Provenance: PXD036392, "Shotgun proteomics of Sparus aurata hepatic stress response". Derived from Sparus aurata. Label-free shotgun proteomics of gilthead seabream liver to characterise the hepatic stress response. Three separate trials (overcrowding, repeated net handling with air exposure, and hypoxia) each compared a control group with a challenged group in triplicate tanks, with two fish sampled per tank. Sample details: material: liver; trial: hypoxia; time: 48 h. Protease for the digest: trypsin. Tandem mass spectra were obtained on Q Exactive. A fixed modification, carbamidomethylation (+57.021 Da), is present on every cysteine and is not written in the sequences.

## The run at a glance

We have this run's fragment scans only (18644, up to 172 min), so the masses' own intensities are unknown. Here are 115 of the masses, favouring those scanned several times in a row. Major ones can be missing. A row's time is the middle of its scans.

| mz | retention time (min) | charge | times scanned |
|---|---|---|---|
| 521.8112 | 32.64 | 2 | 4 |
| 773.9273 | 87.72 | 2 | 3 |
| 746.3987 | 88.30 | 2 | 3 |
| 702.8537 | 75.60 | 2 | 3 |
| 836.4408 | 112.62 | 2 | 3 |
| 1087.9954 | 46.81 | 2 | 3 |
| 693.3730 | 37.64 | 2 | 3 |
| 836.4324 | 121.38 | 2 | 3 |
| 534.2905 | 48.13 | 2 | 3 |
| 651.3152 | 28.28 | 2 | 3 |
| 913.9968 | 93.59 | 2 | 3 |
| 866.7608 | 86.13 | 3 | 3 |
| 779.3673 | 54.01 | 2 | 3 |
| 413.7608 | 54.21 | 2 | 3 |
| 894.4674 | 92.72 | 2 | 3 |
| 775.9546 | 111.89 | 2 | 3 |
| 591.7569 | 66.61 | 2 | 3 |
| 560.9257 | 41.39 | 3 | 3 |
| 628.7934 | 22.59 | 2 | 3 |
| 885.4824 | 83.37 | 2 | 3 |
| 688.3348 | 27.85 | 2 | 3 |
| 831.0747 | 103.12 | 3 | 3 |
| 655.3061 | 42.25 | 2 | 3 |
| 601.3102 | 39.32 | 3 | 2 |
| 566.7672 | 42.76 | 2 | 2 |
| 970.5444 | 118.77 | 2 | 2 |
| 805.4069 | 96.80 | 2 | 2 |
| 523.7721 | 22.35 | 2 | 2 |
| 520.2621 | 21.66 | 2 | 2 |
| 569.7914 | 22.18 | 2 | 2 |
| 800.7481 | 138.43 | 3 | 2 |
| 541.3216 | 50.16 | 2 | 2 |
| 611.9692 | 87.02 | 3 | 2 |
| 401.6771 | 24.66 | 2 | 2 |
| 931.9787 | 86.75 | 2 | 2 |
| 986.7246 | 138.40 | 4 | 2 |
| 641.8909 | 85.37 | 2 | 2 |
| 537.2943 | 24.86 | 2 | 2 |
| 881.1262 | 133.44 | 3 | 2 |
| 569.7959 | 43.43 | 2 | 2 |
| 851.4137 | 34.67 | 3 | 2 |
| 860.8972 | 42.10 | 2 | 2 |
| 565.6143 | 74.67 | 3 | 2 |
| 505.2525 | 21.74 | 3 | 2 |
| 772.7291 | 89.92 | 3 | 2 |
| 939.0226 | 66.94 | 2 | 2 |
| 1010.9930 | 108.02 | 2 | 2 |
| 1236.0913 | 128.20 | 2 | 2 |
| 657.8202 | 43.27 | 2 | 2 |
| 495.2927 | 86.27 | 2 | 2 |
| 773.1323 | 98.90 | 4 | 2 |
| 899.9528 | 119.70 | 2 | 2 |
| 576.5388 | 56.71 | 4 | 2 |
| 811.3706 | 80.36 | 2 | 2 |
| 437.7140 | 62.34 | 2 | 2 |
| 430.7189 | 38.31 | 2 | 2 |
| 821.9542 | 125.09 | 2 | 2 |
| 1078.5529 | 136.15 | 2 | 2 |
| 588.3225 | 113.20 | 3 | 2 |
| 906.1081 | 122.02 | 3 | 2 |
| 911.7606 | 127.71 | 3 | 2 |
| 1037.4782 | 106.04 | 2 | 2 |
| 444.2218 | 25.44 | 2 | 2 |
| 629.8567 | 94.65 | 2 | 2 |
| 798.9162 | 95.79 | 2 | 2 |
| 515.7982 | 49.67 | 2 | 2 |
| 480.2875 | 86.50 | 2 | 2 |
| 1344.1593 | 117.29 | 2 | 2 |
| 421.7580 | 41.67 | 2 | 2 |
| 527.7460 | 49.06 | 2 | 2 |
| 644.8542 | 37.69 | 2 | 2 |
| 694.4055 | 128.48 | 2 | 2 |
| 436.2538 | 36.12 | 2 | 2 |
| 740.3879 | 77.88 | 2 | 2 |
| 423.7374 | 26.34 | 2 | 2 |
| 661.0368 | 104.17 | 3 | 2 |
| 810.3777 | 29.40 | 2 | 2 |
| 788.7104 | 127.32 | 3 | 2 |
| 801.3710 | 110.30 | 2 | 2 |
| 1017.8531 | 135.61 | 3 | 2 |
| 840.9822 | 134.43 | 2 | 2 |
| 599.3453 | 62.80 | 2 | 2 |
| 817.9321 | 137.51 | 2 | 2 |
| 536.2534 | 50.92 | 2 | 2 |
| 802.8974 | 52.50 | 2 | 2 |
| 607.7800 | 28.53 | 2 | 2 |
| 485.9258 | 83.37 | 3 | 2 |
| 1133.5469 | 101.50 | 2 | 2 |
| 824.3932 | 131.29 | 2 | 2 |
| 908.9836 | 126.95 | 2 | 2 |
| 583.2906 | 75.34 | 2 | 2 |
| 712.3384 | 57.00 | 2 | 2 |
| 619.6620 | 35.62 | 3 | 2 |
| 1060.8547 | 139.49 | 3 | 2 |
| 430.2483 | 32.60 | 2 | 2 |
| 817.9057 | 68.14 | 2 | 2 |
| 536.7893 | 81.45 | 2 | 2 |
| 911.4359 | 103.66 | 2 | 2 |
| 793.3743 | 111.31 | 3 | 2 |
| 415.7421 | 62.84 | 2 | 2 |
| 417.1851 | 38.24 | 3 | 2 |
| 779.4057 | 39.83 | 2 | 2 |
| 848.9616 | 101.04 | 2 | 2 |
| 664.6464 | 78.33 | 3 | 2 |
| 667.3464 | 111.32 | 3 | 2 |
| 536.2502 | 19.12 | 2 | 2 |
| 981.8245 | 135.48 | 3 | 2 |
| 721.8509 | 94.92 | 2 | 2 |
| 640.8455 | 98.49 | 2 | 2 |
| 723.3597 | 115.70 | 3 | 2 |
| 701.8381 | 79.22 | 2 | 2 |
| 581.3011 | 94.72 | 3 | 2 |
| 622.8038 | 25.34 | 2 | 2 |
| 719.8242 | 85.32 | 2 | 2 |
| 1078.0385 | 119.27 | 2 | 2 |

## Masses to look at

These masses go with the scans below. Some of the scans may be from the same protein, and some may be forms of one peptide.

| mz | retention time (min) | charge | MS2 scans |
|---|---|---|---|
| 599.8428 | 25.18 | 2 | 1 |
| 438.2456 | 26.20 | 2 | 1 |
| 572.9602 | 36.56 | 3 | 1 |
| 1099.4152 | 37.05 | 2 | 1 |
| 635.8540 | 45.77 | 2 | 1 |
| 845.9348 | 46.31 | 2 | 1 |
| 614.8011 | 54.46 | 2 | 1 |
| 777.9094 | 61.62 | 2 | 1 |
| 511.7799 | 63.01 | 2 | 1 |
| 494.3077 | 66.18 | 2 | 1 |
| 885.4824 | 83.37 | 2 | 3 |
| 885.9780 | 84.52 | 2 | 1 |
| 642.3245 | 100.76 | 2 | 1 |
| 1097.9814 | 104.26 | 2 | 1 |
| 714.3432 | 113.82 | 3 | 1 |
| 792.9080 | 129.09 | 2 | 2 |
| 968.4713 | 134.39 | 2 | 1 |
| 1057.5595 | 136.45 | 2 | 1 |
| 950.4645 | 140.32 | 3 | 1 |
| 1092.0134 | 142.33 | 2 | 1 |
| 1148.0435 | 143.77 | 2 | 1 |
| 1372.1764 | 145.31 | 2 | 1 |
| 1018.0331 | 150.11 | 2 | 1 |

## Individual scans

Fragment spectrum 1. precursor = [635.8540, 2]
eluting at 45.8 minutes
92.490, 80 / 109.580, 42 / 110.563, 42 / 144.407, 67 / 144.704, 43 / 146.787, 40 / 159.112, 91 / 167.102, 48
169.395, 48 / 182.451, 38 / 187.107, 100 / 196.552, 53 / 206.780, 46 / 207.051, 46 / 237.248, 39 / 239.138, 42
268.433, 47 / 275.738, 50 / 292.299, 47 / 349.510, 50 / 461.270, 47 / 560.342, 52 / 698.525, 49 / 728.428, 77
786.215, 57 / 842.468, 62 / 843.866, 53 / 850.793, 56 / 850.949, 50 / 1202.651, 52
First choice: SVLENPAVVQSK
Conf.: very likely, 90%
Next best: none found
Explained peaks:
92.490, 80 [none] / 109.580, 42 [none] / 110.563, 42 [none] / 144.407, 67 [none] / 144.704, 43 [none] / 146.787, 40 [none] / 159.112, 91 [a2] / 167.102, 48 [none]
169.395, 48 [none] / 182.451, 38 [none] / 187.107, 100 [b2] / 196.552, 53 [none] / 206.780, 46 [none] / 207.051, 46 [none] / 237.248, 39 [none] / 239.138, 42 [none]
268.433, 47 [none] / 275.738, 50 [none] / 292.299, 47 [none] / 349.510, 50 [none] / 461.270, 47 [y4] / 560.342, 52 [y5] / 698.525, 49 [none] / 728.428, 77 [y7]
786.215, 57 [none] / 842.468, 62 [y8] / 843.866, 53 [none] / 850.793, 56 [none] / 850.949, 50 [none] / 1202.651, 52 [none]

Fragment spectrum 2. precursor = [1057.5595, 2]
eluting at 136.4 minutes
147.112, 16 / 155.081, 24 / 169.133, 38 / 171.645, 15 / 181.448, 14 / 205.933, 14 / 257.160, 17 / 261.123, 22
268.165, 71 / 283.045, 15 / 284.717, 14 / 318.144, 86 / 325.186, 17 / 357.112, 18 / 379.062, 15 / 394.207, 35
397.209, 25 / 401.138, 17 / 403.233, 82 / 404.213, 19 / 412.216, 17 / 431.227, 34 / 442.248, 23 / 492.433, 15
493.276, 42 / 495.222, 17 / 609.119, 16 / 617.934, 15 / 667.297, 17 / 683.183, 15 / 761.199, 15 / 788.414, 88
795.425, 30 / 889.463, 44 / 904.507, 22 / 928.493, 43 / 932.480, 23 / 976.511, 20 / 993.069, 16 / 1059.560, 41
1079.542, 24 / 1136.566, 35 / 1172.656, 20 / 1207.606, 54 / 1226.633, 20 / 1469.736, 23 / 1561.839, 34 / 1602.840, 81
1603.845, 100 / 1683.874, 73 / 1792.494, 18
First choice: YPGLPGLEDLGITPSTVEQK
Conf.: very likely, 90%
Next best: none found
Explained peaks:
147.112, 16 [y1] / 155.081, 24 [none] / 169.133, 38 [none] / 171.645, 15 [none] / 181.448, 14 [none] / 205.933, 14 [none] / 257.160, 17 [y2-H2O] / 261.123, 22 [b2]
268.165, 71 [int PGL] / 283.045, 15 [none] / 284.717, 14 [none] / 318.144, 86 [b3] / 325.186, 17 [int GLPG] / 357.112, 18 [none] / 379.062, 15 [none] / 394.207, 35 [none]
397.209, 25 [int PGLE] / 401.138, 17 [none] / 403.233, 82 [a4] / 404.213, 19 [y3] / 412.216, 17 [none] / 431.227, 34 [b4] / 442.248, 23 [none] / 492.433, 15 [none]
493.276, 42 [none] / 495.222, 17 [none] / 609.119, 16 [none] / 617.934, 15 [none] / 667.297, 17 [none] / 683.183, 15 [none] / 761.199, 15 [none] / 788.414, 88 [y7]
795.425, 30 [none] / 889.463, 44 [y8] / 904.507, 22 [none] / 928.493, 43 [none] / 932.480, 23 [none] / 976.511, 20 [none] / 993.069, 16 [none] / 1059.560, 41 [y10]
1079.542, 24 [none] / 1136.566, 35 [none] / 1172.656, 20 [y11] / 1207.606, 54 [none] / 1226.633, 20 [none] / 1469.736, 23 [none] / 1561.839, 34 [none] / 1602.840, 81 [none]
1603.845, 100 [none] / 1683.874, 73 [y16] / 1792.494, 18 [none]

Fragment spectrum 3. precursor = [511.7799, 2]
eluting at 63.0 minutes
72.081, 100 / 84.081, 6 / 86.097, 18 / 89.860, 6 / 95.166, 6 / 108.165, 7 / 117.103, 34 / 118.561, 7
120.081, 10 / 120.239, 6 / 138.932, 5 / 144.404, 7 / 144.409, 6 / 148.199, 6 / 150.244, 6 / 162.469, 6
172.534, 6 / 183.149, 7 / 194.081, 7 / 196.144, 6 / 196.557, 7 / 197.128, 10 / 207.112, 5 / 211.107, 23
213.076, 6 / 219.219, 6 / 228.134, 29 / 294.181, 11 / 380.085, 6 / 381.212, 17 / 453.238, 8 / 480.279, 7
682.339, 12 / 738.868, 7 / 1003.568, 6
First choice: VQISDVSFK
Conf.: near certain, 99%
Next best: none found
Explained peaks:
72.081, 100 [Imm-V] / 84.081, 6 [Imm-K-NH3] / 86.097, 18 [Imm-L/I] / 89.860, 6 [none] / 95.166, 6 [none] / 108.165, 7 [none] / 117.103, 34 [none] / 118.561, 7 [none]
120.081, 10 [Imm-F] / 120.239, 6 [none] / 138.932, 5 [none] / 144.404, 7 [none] / 144.409, 6 [none] / 148.199, 6 [none] / 150.244, 6 [none] / 162.469, 6 [none]
172.534, 6 [none] / 183.149, 7 [none] / 194.081, 7 [none] / 196.144, 6 [none] / 196.557, 7 [none] / 197.128, 10 [none] / 207.112, 5 [none] / 211.107, 23 [b2-NH3]
213.076, 6 [none] / 219.219, 6 [none] / 228.134, 29 [b2] / 294.181, 11 [y2] / 380.085, 6 [none] / 381.212, 17 [y3] / 453.238, 8 [y8-H2O^2] / 480.279, 7 [y4]
682.339, 12 [y6] / 738.868, 7 [none] / 1003.568, 6 [none]

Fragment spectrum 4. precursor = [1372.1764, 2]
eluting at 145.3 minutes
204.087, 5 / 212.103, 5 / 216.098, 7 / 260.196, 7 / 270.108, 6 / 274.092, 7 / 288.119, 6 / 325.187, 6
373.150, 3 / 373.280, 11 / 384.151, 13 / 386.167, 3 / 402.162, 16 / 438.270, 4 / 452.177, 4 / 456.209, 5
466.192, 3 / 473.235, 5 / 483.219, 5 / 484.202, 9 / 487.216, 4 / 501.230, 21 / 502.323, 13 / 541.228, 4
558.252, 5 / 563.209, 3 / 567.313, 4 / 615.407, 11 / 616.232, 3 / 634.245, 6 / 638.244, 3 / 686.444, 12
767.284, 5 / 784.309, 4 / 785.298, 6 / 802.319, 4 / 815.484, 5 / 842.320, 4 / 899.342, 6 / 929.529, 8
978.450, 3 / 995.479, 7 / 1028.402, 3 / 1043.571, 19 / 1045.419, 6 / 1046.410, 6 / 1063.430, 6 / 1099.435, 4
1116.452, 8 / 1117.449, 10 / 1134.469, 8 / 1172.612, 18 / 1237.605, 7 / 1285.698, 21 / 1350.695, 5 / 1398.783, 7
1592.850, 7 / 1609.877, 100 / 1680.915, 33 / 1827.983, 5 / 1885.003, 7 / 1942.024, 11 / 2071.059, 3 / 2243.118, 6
First choice: DATNVGDEGGFAPNILENNEALELLK
Conf.: near certain, 99%
Next best: none found
Explained peaks:
204.087, 5 [none] / 212.103, 5 [int PN] / 216.098, 7 [int TN] / 260.196, 7 [y2] / 270.108, 6 [b3-H2O] / 274.092, 7 [none] / 288.119, 6 [b3] / 325.187, 6 [int PNI]
373.150, 3 [none] / 373.280, 11 [y3] / 384.151, 13 [b4-H2O] / 386.167, 3 [int NVGD] / 402.162, 16 [b4] / 438.270, 4 [int PNIL] / 452.177, 4 [none] / 456.209, 5 [none]
466.192, 3 [none] / 473.235, 5 [a5] / 483.219, 5 [b5-H2O] / 484.202, 9 [b5-NH3] / 487.216, 4 [none] / 501.230, 21 [b5] / 502.323, 13 [y4] / 541.228, 4 [b6-NH3]
558.252, 5 [b6] / 563.209, 3 [none] / 567.313, 4 [int PNILE] / 615.407, 11 [y5] / 616.232, 3 [none] / 634.245, 6 [none] / 638.244, 3 [none] / 686.444, 12 [y6]
767.284, 5 [none] / 784.309, 4 [b8-H2O] / 785.298, 6 [b8-NH3] / 802.319, 4 [b8] / 815.484, 5 [y7] / 842.320, 4 [b9-NH3] / 899.342, 6 [b10-NH3] / 929.529, 8 [y8]
978.450, 3 [none] / 995.479, 7 [none] / 1028.402, 3 [none] / 1043.571, 19 [y9] / 1045.419, 6 [b11-H2O] / 1046.410, 6 [b11-NH3] / 1063.430, 6 [b11] / 1099.435, 4 [none]
1116.452, 8 [b12-H2O] / 1117.449, 10 [b12-NH3] / 1134.469, 8 [b12] / 1172.612, 18 [y10] / 1237.605, 7 [none] / 1285.698, 21 [y11] / 1350.695, 5 [none] / 1398.783, 7 [y12]
1592.850, 7 [y14-NH3] / 1609.877, 100 [y14] / 1680.915, 33 [y15] / 1827.983, 5 [y16] / 1885.003, 7 [y17] / 1942.024, 11 [y18] / 2071.059, 3 [y19] / 2243.118, 6 [y21]

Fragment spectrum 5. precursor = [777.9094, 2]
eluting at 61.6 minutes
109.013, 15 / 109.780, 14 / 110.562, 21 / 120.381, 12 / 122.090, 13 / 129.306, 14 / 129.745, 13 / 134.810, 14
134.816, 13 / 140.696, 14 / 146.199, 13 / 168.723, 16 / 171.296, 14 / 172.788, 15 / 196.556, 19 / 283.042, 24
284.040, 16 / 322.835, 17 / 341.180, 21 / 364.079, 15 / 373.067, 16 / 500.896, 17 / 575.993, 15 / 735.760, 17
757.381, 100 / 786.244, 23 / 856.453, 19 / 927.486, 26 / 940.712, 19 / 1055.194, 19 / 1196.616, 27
First choice: GLTSPTAAVPSSPVDR
Conf.: very likely, 90%
Next best: none found
Explained peaks:
109.013, 15 [none] / 109.780, 14 [none] / 110.562, 21 [none] / 120.381, 12 [none] / 122.090, 13 [none] / 129.306, 14 [none] / 129.745, 13 [none] / 134.810, 14 [none]
134.816, 13 [none] / 140.696, 14 [none] / 146.199, 13 [none] / 168.723, 16 [none] / 171.296, 14 [none] / 172.788, 15 [none] / 196.556, 19 [none] / 283.042, 24 [none]
284.040, 16 [none] / 322.835, 17 [none] / 341.180, 21 [b4-H2O] / 364.079, 15 [none] / 373.067, 16 [none] / 500.896, 17 [none] / 575.993, 15 [none] / 735.760, 17 [none]
757.381, 100 [y7] / 786.244, 23 [none] / 856.453, 19 [y8] / 927.486, 26 [y9] / 940.712, 19 [none] / 1055.194, 19 [none] / 1196.616, 27 [y12]

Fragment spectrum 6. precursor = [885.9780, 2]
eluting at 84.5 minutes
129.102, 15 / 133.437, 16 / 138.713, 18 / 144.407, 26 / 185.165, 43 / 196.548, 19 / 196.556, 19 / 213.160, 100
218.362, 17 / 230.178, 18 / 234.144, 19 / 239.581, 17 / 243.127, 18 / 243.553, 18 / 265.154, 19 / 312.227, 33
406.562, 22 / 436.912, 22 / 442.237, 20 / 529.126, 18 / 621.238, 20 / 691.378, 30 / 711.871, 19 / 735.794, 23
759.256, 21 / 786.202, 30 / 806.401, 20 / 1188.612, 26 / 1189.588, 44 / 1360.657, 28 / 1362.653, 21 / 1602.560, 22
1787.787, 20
First choice: VLVVGNPANTN(deam)CLIASK
Conf.: very likely, 85%
Next best: none found
Explained peaks:
129.102, 15 [y1-H2O] / 133.437, 16 [none] / 138.713, 18 [none] / 144.407, 26 [none] / 185.165, 43 [a2] / 196.548, 19 [none] / 196.556, 19 [none] / 213.160, 100 [b2]
218.362, 17 [none] / 230.178, 18 [none] / 234.144, 19 [y2] / 239.581, 17 [none] / 243.127, 18 [none] / 243.553, 18 [none] / 265.154, 19 [none] / 312.227, 33 [b3]
406.562, 22 [none] / 436.912, 22 [none] / 442.237, 20 [none] / 529.126, 18 [none] / 621.238, 20 [none] / 691.378, 30 [y6] / 711.871, 19 [none] / 735.794, 23 [none]
759.256, 21 [none] / 786.202, 30 [none] / 806.401, 20 [y7] / 1188.612, 26 [none] / 1189.588, 44 [y11] / 1360.657, 28 [y13] / 1362.653, 21 [none] / 1602.560, 22 [none]
1787.787, 20 [none]

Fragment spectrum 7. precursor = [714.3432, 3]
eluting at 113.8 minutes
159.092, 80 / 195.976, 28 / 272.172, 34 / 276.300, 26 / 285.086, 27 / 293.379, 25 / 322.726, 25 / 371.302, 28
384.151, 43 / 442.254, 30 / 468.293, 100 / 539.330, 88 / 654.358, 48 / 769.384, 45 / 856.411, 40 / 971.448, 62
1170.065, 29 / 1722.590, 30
First choice: ESGQVQIELWDSDDAPVPR
Conf.: very likely, 90%
Next best: none found
Explained peaks:
159.092, 80 [Imm-W] / 195.976, 28 [none] / 272.172, 34 [y2] / 276.300, 26 [none] / 285.086, 27 [none] / 293.379, 25 [none] / 322.726, 25 [none] / 371.302, 28 [none]
384.151, 43 [b4-H2O] / 442.254, 30 [none] / 468.293, 100 [y4] / 539.330, 88 [y5] / 654.358, 48 [y6] / 769.384, 45 [y7] / 856.411, 40 [y8] / 971.448, 62 [y9]
1170.065, 29 [none] / 1722.590, 30 [none]

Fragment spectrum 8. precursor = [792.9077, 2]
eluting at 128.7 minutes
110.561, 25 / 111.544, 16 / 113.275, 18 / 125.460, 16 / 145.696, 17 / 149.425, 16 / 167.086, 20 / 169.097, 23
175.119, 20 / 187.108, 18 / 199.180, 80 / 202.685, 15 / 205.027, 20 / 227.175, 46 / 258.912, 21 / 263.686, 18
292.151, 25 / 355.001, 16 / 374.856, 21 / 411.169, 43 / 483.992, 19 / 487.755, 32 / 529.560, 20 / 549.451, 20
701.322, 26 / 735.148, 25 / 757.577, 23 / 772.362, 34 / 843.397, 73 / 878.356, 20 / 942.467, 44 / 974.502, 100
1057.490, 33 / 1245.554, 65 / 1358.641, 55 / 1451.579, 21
First choice: IIIGMDVAASEFYR
Conf.: near certain, 99%
Next best: none found
Explained peaks:
110.561, 25 [none] / 111.544, 16 [none] / 113.275, 18 [none] / 125.460, 16 [none] / 145.696, 17 [none] / 149.425, 16 [none] / 167.086, 20 [none] / 169.097, 23 [none]
175.119, 20 [y1] / 187.108, 18 [none] / 199.180, 80 [a2] / 202.685, 15 [none] / 205.027, 20 [none] / 227.175, 46 [b2] / 258.912, 21 [none] / 263.686, 18 [none]
292.151, 25 [none] / 355.001, 16 [none] / 374.856, 21 [none] / 411.169, 43 [none] / 483.992, 19 [none] / 487.755, 32 [none] / 529.560, 20 [none] / 549.451, 20 [none]
701.322, 26 [y5] / 735.148, 25 [none] / 757.577, 23 [none] / 772.362, 34 [y6] / 843.397, 73 [y7] / 878.356, 20 [none] / 942.467, 44 [y8] / 974.502, 100 [none]
1057.490, 33 [y9] / 1245.554, 65 [y11] / 1358.641, 55 [y12] / 1451.579, 21 [none]

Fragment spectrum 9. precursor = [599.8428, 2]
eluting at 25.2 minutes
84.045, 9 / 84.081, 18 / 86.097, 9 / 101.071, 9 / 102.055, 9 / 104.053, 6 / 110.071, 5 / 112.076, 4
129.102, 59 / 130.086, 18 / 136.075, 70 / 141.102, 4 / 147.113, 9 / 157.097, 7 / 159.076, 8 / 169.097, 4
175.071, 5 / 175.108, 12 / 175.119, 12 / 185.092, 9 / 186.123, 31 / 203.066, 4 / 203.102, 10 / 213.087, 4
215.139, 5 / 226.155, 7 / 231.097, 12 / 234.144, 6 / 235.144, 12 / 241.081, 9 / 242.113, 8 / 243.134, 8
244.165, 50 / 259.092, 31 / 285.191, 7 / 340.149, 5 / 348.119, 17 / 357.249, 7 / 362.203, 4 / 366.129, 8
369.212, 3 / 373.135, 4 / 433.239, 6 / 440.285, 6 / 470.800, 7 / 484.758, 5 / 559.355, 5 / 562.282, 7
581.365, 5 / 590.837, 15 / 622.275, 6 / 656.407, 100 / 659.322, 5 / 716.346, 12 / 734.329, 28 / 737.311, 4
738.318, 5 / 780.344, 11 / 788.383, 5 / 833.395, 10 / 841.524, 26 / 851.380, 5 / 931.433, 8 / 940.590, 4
First choice: EEVGKPTAVIR
Conf.: near certain, 99%
Next best: none found
Explained peaks:
84.045, 9 [Imm-E-H2O] / 84.081, 18 [Imm-K-NH3] / 86.097, 9 [Imm-L/I] / 101.071, 9 [none] / 102.055, 9 [a1] / 104.053, 6 [none] / 110.071, 5 [none] / 112.076, 4 [none]
129.102, 59 [none] / 130.086, 18 [none] / 136.075, 70 [none] / 141.102, 4 [none] / 147.113, 9 [none] / 157.097, 7 [none] / 159.076, 8 [none] / 169.097, 4 [none]
175.071, 5 [none] / 175.108, 12 [none] / 175.119, 12 [y1] / 185.092, 9 [none] / 186.123, 31 [none] / 203.066, 4 [none] / 203.102, 10 [none] / 213.087, 4 [none]
215.139, 5 [none] / 226.155, 7 [none] / 231.097, 12 [a2] / 234.144, 6 [none] / 235.144, 12 [none] / 241.081, 9 [b2-H2O] / 242.113, 8 [none] / 243.134, 8 [none]
244.165, 50 [none] / 259.092, 31 [b2] / 285.191, 7 [int VGK] / 340.149, 5 [b3-H2O] / 348.119, 17 [none] / 357.249, 7 [none] / 362.203, 4 [none] / 366.129, 8 [none]
369.212, 3 [int PTAV] / 373.135, 4 [none] / 433.239, 6 [none] / 440.285, 6 [none] / 470.800, 7 [y9^2] / 484.758, 5 [none] / 559.355, 5 [y5] / 562.282, 7 [none]
581.365, 5 [none] / 590.837, 15 [prec-H2O^2] / 622.275, 6 [none] / 656.407, 100 [y6] / 659.322, 5 [none] / 716.346, 12 [none] / 734.329, 28 [none] / 737.311, 4 [none]
738.318, 5 [none] / 780.344, 11 [none] / 788.383, 5 [none] / 833.395, 10 [none] / 841.524, 26 [y8] / 851.380, 5 [none] / 931.433, 8 [none] / 940.590, 4 [y9]

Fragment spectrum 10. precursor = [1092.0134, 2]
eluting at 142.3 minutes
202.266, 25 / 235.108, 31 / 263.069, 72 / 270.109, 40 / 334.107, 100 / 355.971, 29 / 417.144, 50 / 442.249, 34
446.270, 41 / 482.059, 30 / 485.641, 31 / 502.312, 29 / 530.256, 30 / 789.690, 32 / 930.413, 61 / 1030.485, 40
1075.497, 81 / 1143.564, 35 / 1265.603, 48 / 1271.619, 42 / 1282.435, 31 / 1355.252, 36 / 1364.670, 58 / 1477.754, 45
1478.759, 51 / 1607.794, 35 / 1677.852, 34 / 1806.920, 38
First choice: M(ox)DATAAELVEERDTALDFLG
Conf.: very likely, 90%
Next best: none found
Explained peaks:
202.266, 25 [none] / 235.108, 31 [none] / 263.069, 72 [b2] / 270.109, 40 [b3-CH4SO] / 334.107, 100 [b3] / 355.971, 29 [none] / 417.144, 50 [b4-H2O] / 442.249, 34 [none]
446.270, 41 [none] / 482.059, 30 [none] / 485.641, 31 [none] / 502.312, 29 [none] / 530.256, 30 [none] / 789.690, 32 [none] / 930.413, 61 [none] / 1030.485, 40 [none]
1075.497, 81 [none] / 1143.564, 35 [none] / 1265.603, 48 [y11] / 1271.619, 42 [none] / 1282.435, 31 [none] / 1355.252, 36 [none] / 1364.670, 58 [y12] / 1477.754, 45 [y13]
1478.759, 51 [y13 M+1] / 1607.794, 35 [none] / 1677.852, 34 [none] / 1806.920, 38 [none]

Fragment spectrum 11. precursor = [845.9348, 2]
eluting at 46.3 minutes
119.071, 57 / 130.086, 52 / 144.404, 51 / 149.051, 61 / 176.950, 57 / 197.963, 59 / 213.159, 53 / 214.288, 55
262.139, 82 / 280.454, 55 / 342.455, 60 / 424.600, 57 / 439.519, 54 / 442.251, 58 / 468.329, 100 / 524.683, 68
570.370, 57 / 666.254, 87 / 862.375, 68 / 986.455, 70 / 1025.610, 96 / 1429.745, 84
First choice: LVVRPYTPVSSDDDK
Conf.: very likely, 90%
Next best: none found
Explained peaks:
119.071, 57 [none] / 130.086, 52 [y1-NH3] / 144.404, 51 [none] / 149.051, 61 [none] / 176.950, 57 [none] / 197.963, 59 [none] / 213.159, 53 [b2] / 214.288, 55 [none]
262.139, 82 [y2] / 280.454, 55 [none] / 342.455, 60 [none] / 424.600, 57 [none] / 439.519, 54 [none] / 442.251, 58 [none] / 468.329, 100 [b4] / 524.683, 68 [none]
570.370, 57 [none] / 666.254, 87 [y6] / 862.375, 68 [y8] / 986.455, 70 [none] / 1025.610, 96 [b9] / 1429.745, 84 [none]

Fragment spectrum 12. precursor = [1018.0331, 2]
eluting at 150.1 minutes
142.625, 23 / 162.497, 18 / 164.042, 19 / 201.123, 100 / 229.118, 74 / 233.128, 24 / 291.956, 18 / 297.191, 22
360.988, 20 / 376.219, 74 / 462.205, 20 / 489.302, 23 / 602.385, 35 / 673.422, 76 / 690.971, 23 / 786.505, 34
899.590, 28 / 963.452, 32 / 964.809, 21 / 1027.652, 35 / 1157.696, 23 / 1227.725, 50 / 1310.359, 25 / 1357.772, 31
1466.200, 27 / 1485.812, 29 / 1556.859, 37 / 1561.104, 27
First choice: DLYSAEEAEQLIALISAAK
Conf.: near certain, 99%
Next best: none found
Explained peaks:
142.625, 23 [none] / 162.497, 18 [none] / 164.042, 19 [none] / 201.123, 100 [a2] / 229.118, 74 [b2] / 233.128, 24 [none] / 291.956, 18 [none] / 297.191, 22 [none]
360.988, 20 [none] / 376.219, 74 [y4] / 462.205, 20 [none] / 489.302, 23 [y5] / 602.385, 35 [y6] / 673.422, 76 [y7] / 690.971, 23 [none] / 786.505, 34 [y8]
899.590, 28 [y9] / 963.452, 32 [none] / 964.809, 21 [none] / 1027.652, 35 [y10] / 1157.696, 23 [none] / 1227.725, 50 [y12] / 1310.359, 25 [none] / 1357.772, 31 [none]
1466.200, 27 [none] / 1485.812, 29 [y14] / 1556.859, 37 [y15] / 1561.104, 27 [none]

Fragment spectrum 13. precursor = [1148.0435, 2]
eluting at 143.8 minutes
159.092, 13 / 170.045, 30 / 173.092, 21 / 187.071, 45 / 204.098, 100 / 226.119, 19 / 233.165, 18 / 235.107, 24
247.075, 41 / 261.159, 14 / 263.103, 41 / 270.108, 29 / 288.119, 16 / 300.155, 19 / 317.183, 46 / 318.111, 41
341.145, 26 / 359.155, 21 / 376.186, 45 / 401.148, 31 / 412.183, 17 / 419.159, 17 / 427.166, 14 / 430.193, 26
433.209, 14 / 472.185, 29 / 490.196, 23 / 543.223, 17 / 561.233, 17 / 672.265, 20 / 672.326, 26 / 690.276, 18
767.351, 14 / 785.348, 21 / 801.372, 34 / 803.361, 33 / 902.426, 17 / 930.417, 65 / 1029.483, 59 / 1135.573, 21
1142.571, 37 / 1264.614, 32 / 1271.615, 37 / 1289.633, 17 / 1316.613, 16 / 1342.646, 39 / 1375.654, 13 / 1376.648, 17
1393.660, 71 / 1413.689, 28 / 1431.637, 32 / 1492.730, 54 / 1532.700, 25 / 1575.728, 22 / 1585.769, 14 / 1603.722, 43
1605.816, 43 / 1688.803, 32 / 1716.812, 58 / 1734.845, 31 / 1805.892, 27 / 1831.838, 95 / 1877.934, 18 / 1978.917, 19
First choice: MDATAAELVEERDTALDFLGQ
Conf.: near certain, 99%
Next best: none found
Explained peaks:
159.092, 13 [none] / 170.045, 30 [none] / 173.092, 21 [int AT] / 187.071, 45 [y2-NH3] / 204.098, 100 [y2] / 226.119, 19 [none] / 233.165, 18 [int FL-CO] / 235.107, 24 [int DF-CO]
247.075, 41 [b2] / 261.159, 14 [int FL] / 263.103, 41 [int DF] / 270.108, 29 [int DAT-H2O] / 288.119, 16 [int DAT] / 300.155, 19 [y3-NH3] / 317.183, 46 [y3] / 318.111, 41 [b3]
341.145, 26 [none] / 359.155, 21 [int DATA] / 376.186, 45 [int LDF] / 401.148, 31 [b4-H2O] / 412.183, 17 [none] / 419.159, 17 [b4] / 427.166, 14 [none] / 430.193, 26 [none]
433.209, 14 [int DFLG] / 472.185, 29 [b5-H2O] / 490.196, 23 [b5] / 543.223, 17 [b6-H2O] / 561.233, 17 [b6] / 672.265, 20 [b7-H2O] / 672.326, 26 [none] / 690.276, 18 [b7]
767.351, 14 [none] / 785.348, 21 [b8-H2O] / 801.372, 34 [none] / 803.361, 33 [b8] / 902.426, 17 [b9] / 930.417, 65 [none] / 1029.483, 59 [none] / 1135.573, 21 [y10]
1142.571, 37 [none] / 1264.614, 32 [y11] / 1271.615, 37 [none] / 1289.633, 17 [none] / 1316.613, 16 [b12] / 1342.646, 39 [none] / 1375.654, 13 [y12-H2O] / 1376.648, 17 [y12-H2O M+1]
1393.660, 71 [y12] / 1413.689, 28 [none] / 1431.637, 32 [b13] / 1492.730, 54 [y13] / 1532.700, 25 [b14] / 1575.728, 22 [a15] / 1585.769, 14 [none] / 1603.722, 43 [b15]
1605.816, 43 [y14] / 1688.803, 32 [none] / 1716.812, 58 [b16] / 1734.845, 31 [y15] / 1805.892, 27 [y16] / 1831.838, 95 [b17] / 1877.934, 18 [none] / 1978.917, 19 [b18]

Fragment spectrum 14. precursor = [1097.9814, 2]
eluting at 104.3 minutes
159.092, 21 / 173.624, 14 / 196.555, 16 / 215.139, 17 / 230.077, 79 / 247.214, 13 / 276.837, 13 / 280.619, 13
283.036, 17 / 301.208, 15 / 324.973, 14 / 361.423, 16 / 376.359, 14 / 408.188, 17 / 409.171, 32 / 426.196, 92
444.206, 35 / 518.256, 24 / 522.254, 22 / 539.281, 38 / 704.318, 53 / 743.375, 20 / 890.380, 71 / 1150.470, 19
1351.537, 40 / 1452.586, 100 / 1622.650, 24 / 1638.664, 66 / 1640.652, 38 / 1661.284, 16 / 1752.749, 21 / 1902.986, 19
First choice: DNLTLWTSDMQGEGEEQNK
Conf.: very likely, 90%
Next best: none found
Explained peaks:
159.092, 21 [Imm-W] / 173.624, 14 [none] / 196.555, 16 [none] / 215.139, 17 [int LT] / 230.077, 79 [b2] / 247.214, 13 [none] / 276.837, 13 [none] / 280.619, 13 [none]
283.036, 17 [none] / 301.208, 15 [none] / 324.973, 14 [none] / 361.423, 16 [none] / 376.359, 14 [none] / 408.188, 17 [none] / 409.171, 32 [none] / 426.196, 92 [b4-H2O]
444.206, 35 [b4] / 518.256, 24 [y4] / 522.254, 22 [none] / 539.281, 38 [b5-H2O] / 704.318, 53 [y6] / 743.375, 20 [b6] / 890.380, 71 [y8] / 1150.470, 19 [none]
1351.537, 40 [y12] / 1452.586, 100 [y13] / 1622.650, 24 [none] / 1638.664, 66 [y14] / 1640.652, 38 [none] / 1661.284, 16 [none] / 1752.749, 21 [none] / 1902.986, 19 [none]

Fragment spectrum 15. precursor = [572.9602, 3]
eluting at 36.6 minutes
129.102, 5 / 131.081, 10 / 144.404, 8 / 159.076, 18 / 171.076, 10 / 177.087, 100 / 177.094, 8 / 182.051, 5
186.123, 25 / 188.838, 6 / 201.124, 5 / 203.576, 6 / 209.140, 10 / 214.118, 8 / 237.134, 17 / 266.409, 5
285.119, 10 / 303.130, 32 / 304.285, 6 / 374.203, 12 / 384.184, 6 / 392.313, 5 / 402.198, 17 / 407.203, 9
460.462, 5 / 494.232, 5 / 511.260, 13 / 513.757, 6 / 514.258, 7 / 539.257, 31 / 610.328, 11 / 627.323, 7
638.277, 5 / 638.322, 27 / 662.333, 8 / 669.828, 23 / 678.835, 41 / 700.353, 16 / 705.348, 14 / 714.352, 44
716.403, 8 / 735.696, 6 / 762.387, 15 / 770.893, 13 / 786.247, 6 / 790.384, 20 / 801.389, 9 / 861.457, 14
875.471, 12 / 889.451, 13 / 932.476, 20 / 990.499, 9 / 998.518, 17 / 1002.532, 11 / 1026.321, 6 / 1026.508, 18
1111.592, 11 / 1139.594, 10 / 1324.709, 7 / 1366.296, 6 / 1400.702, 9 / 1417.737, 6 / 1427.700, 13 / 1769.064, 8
First choice: STNVHVYSRPGASAISA
Conf.: near certain, 99%
Next best: none found
Explained peaks:
129.102, 5 [none] / 131.081, 10 [none] / 144.404, 8 [none] / 159.076, 18 [y2-H2O] / 171.076, 10 [b2-H2O] / 177.087, 100 [y2] / 177.094, 8 [none] / 182.051, 5 [none]
186.123, 25 [int NV-CO] / 188.838, 6 [none] / 201.124, 5 [int IS] / 203.576, 6 [none] / 209.140, 10 [int VH-CO] / 214.118, 8 [int NV] / 237.134, 17 [int VH] / 266.409, 5 [none]
285.119, 10 [b3-H2O] / 303.130, 32 [b3] / 304.285, 6 [none] / 374.203, 12 [a4] / 384.184, 6 [b4-H2O] / 392.313, 5 [none] / 402.198, 17 [b4] / 407.203, 9 [int YSR]
460.462, 5 [none] / 494.232, 5 [none] / 511.260, 13 [a5] / 513.757, 6 [b9-H2O^2] / 514.258, 7 [b9-H2O^2 M+1] / 539.257, 31 [b5] / 610.328, 11 [a6] / 627.323, 7 [none]
638.277, 5 [none] / 638.322, 27 [b6] / 662.333, 8 [none] / 669.828, 23 [b13-H2O^2] / 678.835, 41 [b13^2] / 700.353, 16 [none] / 705.348, 14 [b14-H2O^2] / 714.352, 44 [b14^2]
716.403, 8 [none] / 735.696, 6 [none] / 762.387, 15 [b15-NH3^2] / 770.893, 13 [b15^2] / 786.247, 6 [none] / 790.384, 20 [none] / 801.389, 9 [b7] / 861.457, 14 [none]
875.471, 12 [none] / 889.451, 13 [none] / 932.476, 20 [none] / 990.499, 9 [none] / 998.518, 17 [none] / 1002.532, 11 [none] / 1026.321, 6 [none] / 1026.508, 18 [b9-H2O]
1111.592, 11 [none] / 1139.594, 10 [none] / 1324.709, 7 [none] / 1366.296, 6 [none] / 1400.702, 9 [none] / 1417.737, 6 [none] / 1427.700, 13 [b14] / 1769.064, 8 [none]

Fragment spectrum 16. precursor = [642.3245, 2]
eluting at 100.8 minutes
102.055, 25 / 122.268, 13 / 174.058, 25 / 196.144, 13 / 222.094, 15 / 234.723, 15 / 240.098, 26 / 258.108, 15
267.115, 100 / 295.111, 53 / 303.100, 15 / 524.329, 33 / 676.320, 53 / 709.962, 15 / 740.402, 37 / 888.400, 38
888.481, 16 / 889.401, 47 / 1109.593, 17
First choice: (ac)-MEQITDHLVR
Conf.: very likely, 90%
Next best: none found
Explained peaks:
102.055, 25 [Imm-E] / 122.268, 13 [none] / 174.058, 25 [b1] / 196.144, 13 [none] / 222.094, 15 [none] / 234.723, 15 [none] / 240.098, 26 [none] / 258.108, 15 [none]
267.115, 100 [none] / 295.111, 53 [none] / 303.100, 15 [b2] / 524.329, 33 [y4] / 676.320, 53 [none] / 709.962, 15 [none] / 740.402, 37 [y6] / 888.400, 38 [none]
888.481, 16 [none] / 889.401, 47 [none] / 1109.593, 17 [none]

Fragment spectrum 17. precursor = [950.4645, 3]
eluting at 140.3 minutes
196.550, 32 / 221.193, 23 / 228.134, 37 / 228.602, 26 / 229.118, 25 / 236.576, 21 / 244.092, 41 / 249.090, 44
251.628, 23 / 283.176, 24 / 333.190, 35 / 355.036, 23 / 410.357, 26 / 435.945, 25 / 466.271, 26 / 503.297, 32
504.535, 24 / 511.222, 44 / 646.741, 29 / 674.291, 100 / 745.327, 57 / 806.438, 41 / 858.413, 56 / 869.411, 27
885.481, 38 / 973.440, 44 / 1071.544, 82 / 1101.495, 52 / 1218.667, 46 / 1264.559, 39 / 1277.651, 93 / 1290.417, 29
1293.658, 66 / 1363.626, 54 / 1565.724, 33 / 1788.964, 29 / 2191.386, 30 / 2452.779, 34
First choice: RAEMAN(deam)AIDQYVSNTIGEGPDLAVWK
Conf.: very likely, 85%
Next best: none found
Explained peaks:
196.550, 32 [none] / 221.193, 23 [none] / 228.134, 37 [none] / 228.602, 26 [none] / 229.118, 25 [none] / 236.576, 21 [none] / 244.092, 41 [int GEG] / 249.090, 44 [none]
251.628, 23 [none] / 283.176, 24 [none] / 333.190, 35 [y2] / 355.036, 23 [none] / 410.357, 26 [none] / 435.945, 25 [none] / 466.271, 26 [none] / 503.297, 32 [y4]
504.535, 24 [none] / 511.222, 44 [none] / 646.741, 29 [none] / 674.291, 100 [b6] / 745.327, 57 [b7] / 806.438, 41 [none] / 858.413, 56 [b8] / 869.411, 27 [none]
885.481, 38 [y8] / 973.440, 44 [b9] / 1071.544, 82 [y10] / 1101.495, 52 [b10] / 1218.667, 46 [none] / 1264.559, 39 [b11] / 1277.651, 93 [none] / 1290.417, 29 [none]
1293.658, 66 [none] / 1363.626, 54 [b12] / 1565.724, 33 [none] / 1788.964, 29 [none] / 2191.386, 30 [none] / 2452.779, 34 [none]

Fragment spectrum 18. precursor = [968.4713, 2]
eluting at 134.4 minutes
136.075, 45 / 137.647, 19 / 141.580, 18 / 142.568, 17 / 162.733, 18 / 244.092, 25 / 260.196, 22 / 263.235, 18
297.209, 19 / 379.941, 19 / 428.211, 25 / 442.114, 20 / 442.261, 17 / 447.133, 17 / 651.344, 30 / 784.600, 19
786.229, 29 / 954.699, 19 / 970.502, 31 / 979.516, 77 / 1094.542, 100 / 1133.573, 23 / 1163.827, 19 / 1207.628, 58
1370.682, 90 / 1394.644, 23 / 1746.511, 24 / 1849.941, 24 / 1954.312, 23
First choice: YTTAEYIDSLQSFEIR
Conf.: very likely, 90%
Next best: none found
Explained peaks:
136.075, 45 [Imm-Y] / 137.647, 19 [none] / 141.580, 18 [none] / 142.568, 17 [none] / 162.733, 18 [none] / 244.092, 25 [none] / 260.196, 22 [none] / 263.235, 18 [none]
297.209, 19 [none] / 379.941, 19 [none] / 428.211, 25 [none] / 442.114, 20 [none] / 442.261, 17 [none] / 447.133, 17 [none] / 651.344, 30 [y5] / 784.600, 19 [none]
786.229, 29 [none] / 954.699, 19 [none] / 970.502, 31 [none] / 979.516, 77 [y8] / 1094.542, 100 [y9] / 1133.573, 23 [none] / 1163.827, 19 [none] / 1207.628, 58 [y10]
1370.682, 90 [y11] / 1394.644, 23 [none] / 1746.511, 24 [none] / 1849.941, 24 [none] / 1954.312, 23 [none]

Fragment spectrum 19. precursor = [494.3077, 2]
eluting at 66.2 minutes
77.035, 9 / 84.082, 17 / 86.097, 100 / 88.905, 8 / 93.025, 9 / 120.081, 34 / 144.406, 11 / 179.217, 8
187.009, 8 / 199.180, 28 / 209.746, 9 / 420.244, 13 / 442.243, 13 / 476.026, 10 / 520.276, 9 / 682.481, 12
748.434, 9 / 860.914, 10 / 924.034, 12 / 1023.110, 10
First choice: LLEIVTATK
Conf.: toss-up, 60%
Next best: none found
Explained peaks:
77.035, 9 [none] / 84.082, 17 [Imm-K-NH3] / 86.097, 100 [Imm-L/I] / 88.905, 8 [none] / 93.025, 9 [none] / 120.081, 34 [none] / 144.406, 11 [none] / 179.217, 8 [none]
187.009, 8 [none] / 199.180, 28 [a2] / 209.746, 9 [none] / 420.244, 13 [y4] / 442.243, 13 [none] / 476.026, 10 [none] / 520.276, 9 [none] / 682.481, 12 [none]
748.434, 9 [none] / 860.914, 10 [none] / 924.034, 12 [none] / 1023.110, 10 [none]

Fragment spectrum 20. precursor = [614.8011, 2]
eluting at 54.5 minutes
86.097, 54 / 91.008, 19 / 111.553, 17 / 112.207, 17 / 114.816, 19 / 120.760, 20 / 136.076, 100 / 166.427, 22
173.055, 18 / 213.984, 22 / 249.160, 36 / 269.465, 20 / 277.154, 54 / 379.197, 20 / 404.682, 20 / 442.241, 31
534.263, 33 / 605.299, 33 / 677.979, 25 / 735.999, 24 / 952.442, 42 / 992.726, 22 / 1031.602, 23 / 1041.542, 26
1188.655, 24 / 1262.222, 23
First choice: YLAEFATGNSR
Conf.: very likely, 90%
Next best: none found
Explained peaks:
86.097, 54 [Imm-L/I] / 91.008, 19 [none] / 111.553, 17 [none] / 112.207, 17 [none] / 114.816, 19 [none] / 120.760, 20 [none] / 136.076, 100 [Imm-Y] / 166.427, 22 [none]
173.055, 18 [none] / 213.984, 22 [none] / 249.160, 36 [a2] / 269.465, 20 [none] / 277.154, 54 [b2] / 379.197, 20 [none] / 404.682, 20 [none] / 442.241, 31 [none]
534.263, 33 [y5] / 605.299, 33 [y6] / 677.979, 25 [none] / 735.999, 24 [none] / 952.442, 42 [y9] / 992.726, 22 [none] / 1031.602, 23 [none] / 1041.542, 26 [none]
1188.655, 24 [none] / 1262.222, 23 [none]

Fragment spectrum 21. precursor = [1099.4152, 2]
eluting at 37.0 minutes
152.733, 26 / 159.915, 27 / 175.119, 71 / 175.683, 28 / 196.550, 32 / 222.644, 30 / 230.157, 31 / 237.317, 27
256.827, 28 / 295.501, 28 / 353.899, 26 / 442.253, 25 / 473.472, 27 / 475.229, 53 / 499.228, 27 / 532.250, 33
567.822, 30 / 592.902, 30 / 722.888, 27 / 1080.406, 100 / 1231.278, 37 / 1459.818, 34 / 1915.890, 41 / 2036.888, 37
First choice: unidentified

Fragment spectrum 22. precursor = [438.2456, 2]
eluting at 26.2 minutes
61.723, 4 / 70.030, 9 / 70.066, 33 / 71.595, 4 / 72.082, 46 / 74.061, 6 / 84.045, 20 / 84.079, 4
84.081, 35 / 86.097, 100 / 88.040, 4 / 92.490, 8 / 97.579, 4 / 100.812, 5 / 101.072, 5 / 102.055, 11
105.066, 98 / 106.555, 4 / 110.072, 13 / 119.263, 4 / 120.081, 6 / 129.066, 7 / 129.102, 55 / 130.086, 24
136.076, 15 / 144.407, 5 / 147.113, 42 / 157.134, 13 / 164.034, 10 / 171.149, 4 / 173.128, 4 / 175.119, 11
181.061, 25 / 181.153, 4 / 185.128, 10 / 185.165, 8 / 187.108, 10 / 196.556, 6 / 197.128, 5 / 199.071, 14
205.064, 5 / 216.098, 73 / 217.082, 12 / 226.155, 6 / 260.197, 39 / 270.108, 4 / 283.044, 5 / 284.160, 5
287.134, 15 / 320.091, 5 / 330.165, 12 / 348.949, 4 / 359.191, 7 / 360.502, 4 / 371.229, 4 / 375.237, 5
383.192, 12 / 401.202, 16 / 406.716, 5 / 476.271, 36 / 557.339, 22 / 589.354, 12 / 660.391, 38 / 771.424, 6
First choice: SQAISELK
Conf.: near certain, 99%
Next best: none found
Explained peaks:
61.723, 4 [none] / 70.030, 9 [none] / 70.066, 33 [none] / 71.595, 4 [none] / 72.082, 46 [none] / 74.061, 6 [none] / 84.045, 20 [Imm-E-H2O] / 84.079, 4 [none]
84.081, 35 [Imm-K-NH3] / 86.097, 100 [Imm-L/I] / 88.040, 4 [none] / 92.490, 8 [none] / 97.579, 4 [none] / 100.812, 5 [none] / 101.072, 5 [Imm-Q] / 102.055, 11 [Imm-E]
105.066, 98 [none] / 106.555, 4 [none] / 110.072, 13 [none] / 119.263, 4 [none] / 120.081, 6 [none] / 129.066, 7 [none] / 129.102, 55 [y1-H2O] / 130.086, 24 [y1-NH3]
136.076, 15 [none] / 144.407, 5 [none] / 147.113, 42 [y1] / 157.134, 13 [int AI-CO] / 164.034, 10 [none] / 171.149, 4 [none] / 173.128, 4 [none] / 175.119, 11 [none]
181.061, 25 [none] / 181.153, 4 [none] / 185.128, 10 [int AI] / 185.165, 8 [none] / 187.108, 10 [none] / 196.556, 6 [none] / 197.128, 5 [none] / 199.071, 14 [b2-NH3]
205.064, 5 [none] / 216.098, 73 [b2] / 217.082, 12 [int SE] / 226.155, 6 [none] / 260.197, 39 [y2] / 270.108, 4 [b3-NH3] / 283.044, 5 [none] / 284.160, 5 [none]
287.134, 15 [b3] / 320.091, 5 [none] / 330.165, 12 [int ISE] / 348.949, 4 [none] / 359.191, 7 [none] / 360.502, 4 [none] / 371.229, 4 [y3-H2O] / 375.237, 5 [none]
383.192, 12 [b4-NH3] / 401.202, 16 [int AISE] / 406.716, 5 [none] / 476.271, 36 [y4] / 557.339, 22 [none] / 589.354, 12 [y5] / 660.391, 38 [y6] / 771.424, 6 [y7-NH3]

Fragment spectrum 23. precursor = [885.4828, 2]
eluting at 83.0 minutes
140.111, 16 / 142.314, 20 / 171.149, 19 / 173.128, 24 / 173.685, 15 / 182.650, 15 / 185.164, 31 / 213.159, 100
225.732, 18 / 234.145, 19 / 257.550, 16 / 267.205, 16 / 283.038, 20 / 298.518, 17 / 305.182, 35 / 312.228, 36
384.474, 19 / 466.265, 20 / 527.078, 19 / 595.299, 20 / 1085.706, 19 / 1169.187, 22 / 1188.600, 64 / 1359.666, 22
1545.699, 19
Relative to scan 6, the neutral mass is about 0.99 Da lighter. Shared peaks include that scan's b2, b3 and y2. Moved by the same mass: that scan's y11 to 1188.600, y13 to 1359.666.
First choice: VLVVGNPANTNCLIASK
Conf.: very likely, 90%
Next best: none found
Explained peaks:
140.111, 16 [none] / 142.314, 20 [none] / 171.149, 19 [none] / 173.128, 24 [none] / 173.685, 15 [none] / 182.650, 15 [none] / 185.164, 31 [a2] / 213.159, 100 [b2]
225.732, 18 [none] / 234.145, 19 [y2] / 257.550, 16 [none] / 267.205, 16 [none] / 283.038, 20 [none] / 298.518, 17 [none] / 305.182, 35 [y3] / 312.228, 36 [b3]
384.474, 19 [none] / 466.265, 20 [none] / 527.078, 19 [none] / 595.299, 20 [none] / 1085.706, 19 [none] / 1169.187, 22 [none] / 1188.600, 64 [y11] / 1359.666, 22 [y13]
1545.699, 19 [none]

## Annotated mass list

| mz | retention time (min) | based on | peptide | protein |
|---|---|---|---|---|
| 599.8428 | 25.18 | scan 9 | EEVGKPTAVIR | DPYS |
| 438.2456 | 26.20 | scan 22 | SQAISELK | KARS1 |
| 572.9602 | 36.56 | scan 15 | STNVHVYSRPGASAISA | CAT |
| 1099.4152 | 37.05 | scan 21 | not assigned | - |
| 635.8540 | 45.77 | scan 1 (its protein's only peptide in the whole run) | SVLENPAVVQSK | Complement component 6, duplicate 2 (A0A671WTN8) (rests on one peptide) |
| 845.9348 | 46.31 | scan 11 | LVVRPYTPVSSDDDK | CYB5R3 |
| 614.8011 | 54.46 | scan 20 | YLAEFATGNSR | YWHAE |
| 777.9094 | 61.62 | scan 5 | GLTSPTAAVPSSPVDR | CAVIN2 |
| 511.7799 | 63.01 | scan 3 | VQISDVSFK | HEXB |
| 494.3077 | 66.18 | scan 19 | LLEIVTATK (uncertain) | HEXB, if the peptide is right |
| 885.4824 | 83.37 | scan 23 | VLVVGNPANTNCLIASK | MDH1 |
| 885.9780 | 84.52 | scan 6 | VLVVGNPANTN(deam)CLIASK | MDH1 |
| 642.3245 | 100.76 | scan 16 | (ac)-MEQITDHLVR | a variant or close relative of Sulfotransferase (A0A671Z0V4) |
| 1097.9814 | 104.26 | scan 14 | DNLTLWTSDMQGEGEEQNK | YWHAE |
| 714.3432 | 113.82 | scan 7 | ESGQVQIELWDSDDAPVPR | grhprb |
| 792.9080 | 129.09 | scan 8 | IIIGMDVAASEFYR | ENO3 |
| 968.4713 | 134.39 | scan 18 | YTTAEYIDSLQSFEIR | Sulfotransferase (A0A671Z0V4) |
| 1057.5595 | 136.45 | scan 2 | YPGLPGLEDLGITPSTVEQK | NDUFA9 |
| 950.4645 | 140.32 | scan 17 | RAEMAN(deam)AIDQYVSNTIGEGPDLAVWK | ATIC |
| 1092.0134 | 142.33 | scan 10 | M(ox)DATAAELVEERDTALDFLG | MDH1 |
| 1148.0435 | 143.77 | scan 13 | MDATAAELVEERDTALDFLGQ | MDH1 |
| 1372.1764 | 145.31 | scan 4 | DATNVGDEGGFAPNILENNEALELLK | ENO3 |
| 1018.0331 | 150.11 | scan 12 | DLYSAEEAEQLIALISAAK | ogal |

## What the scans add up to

- Scans 4 and 8: 2 peptides of Beta-enolase (ENO3, A0A671TWN1). These scans cover residues 131-156 and 168-181 of its 362 residues.
- Scans 6, 10, 13 and 23: 3 peptides of Malate dehydrogenase (MDH1, A0A671TE49). These scans cover residues 144-160 and 331-351 of its 351 residues.
- Scans 14 and 20: 2 peptides of 14-3-3 protein epsilon (YWHAE, A0A671U3Q7). These scans cover residues 131-141 and 226-244 of its 255 residues.
- Scans 16 and 18: 2 peptides of Sulfotransferase (LOC115575714, A0A671Z0V4) or of its close relatives.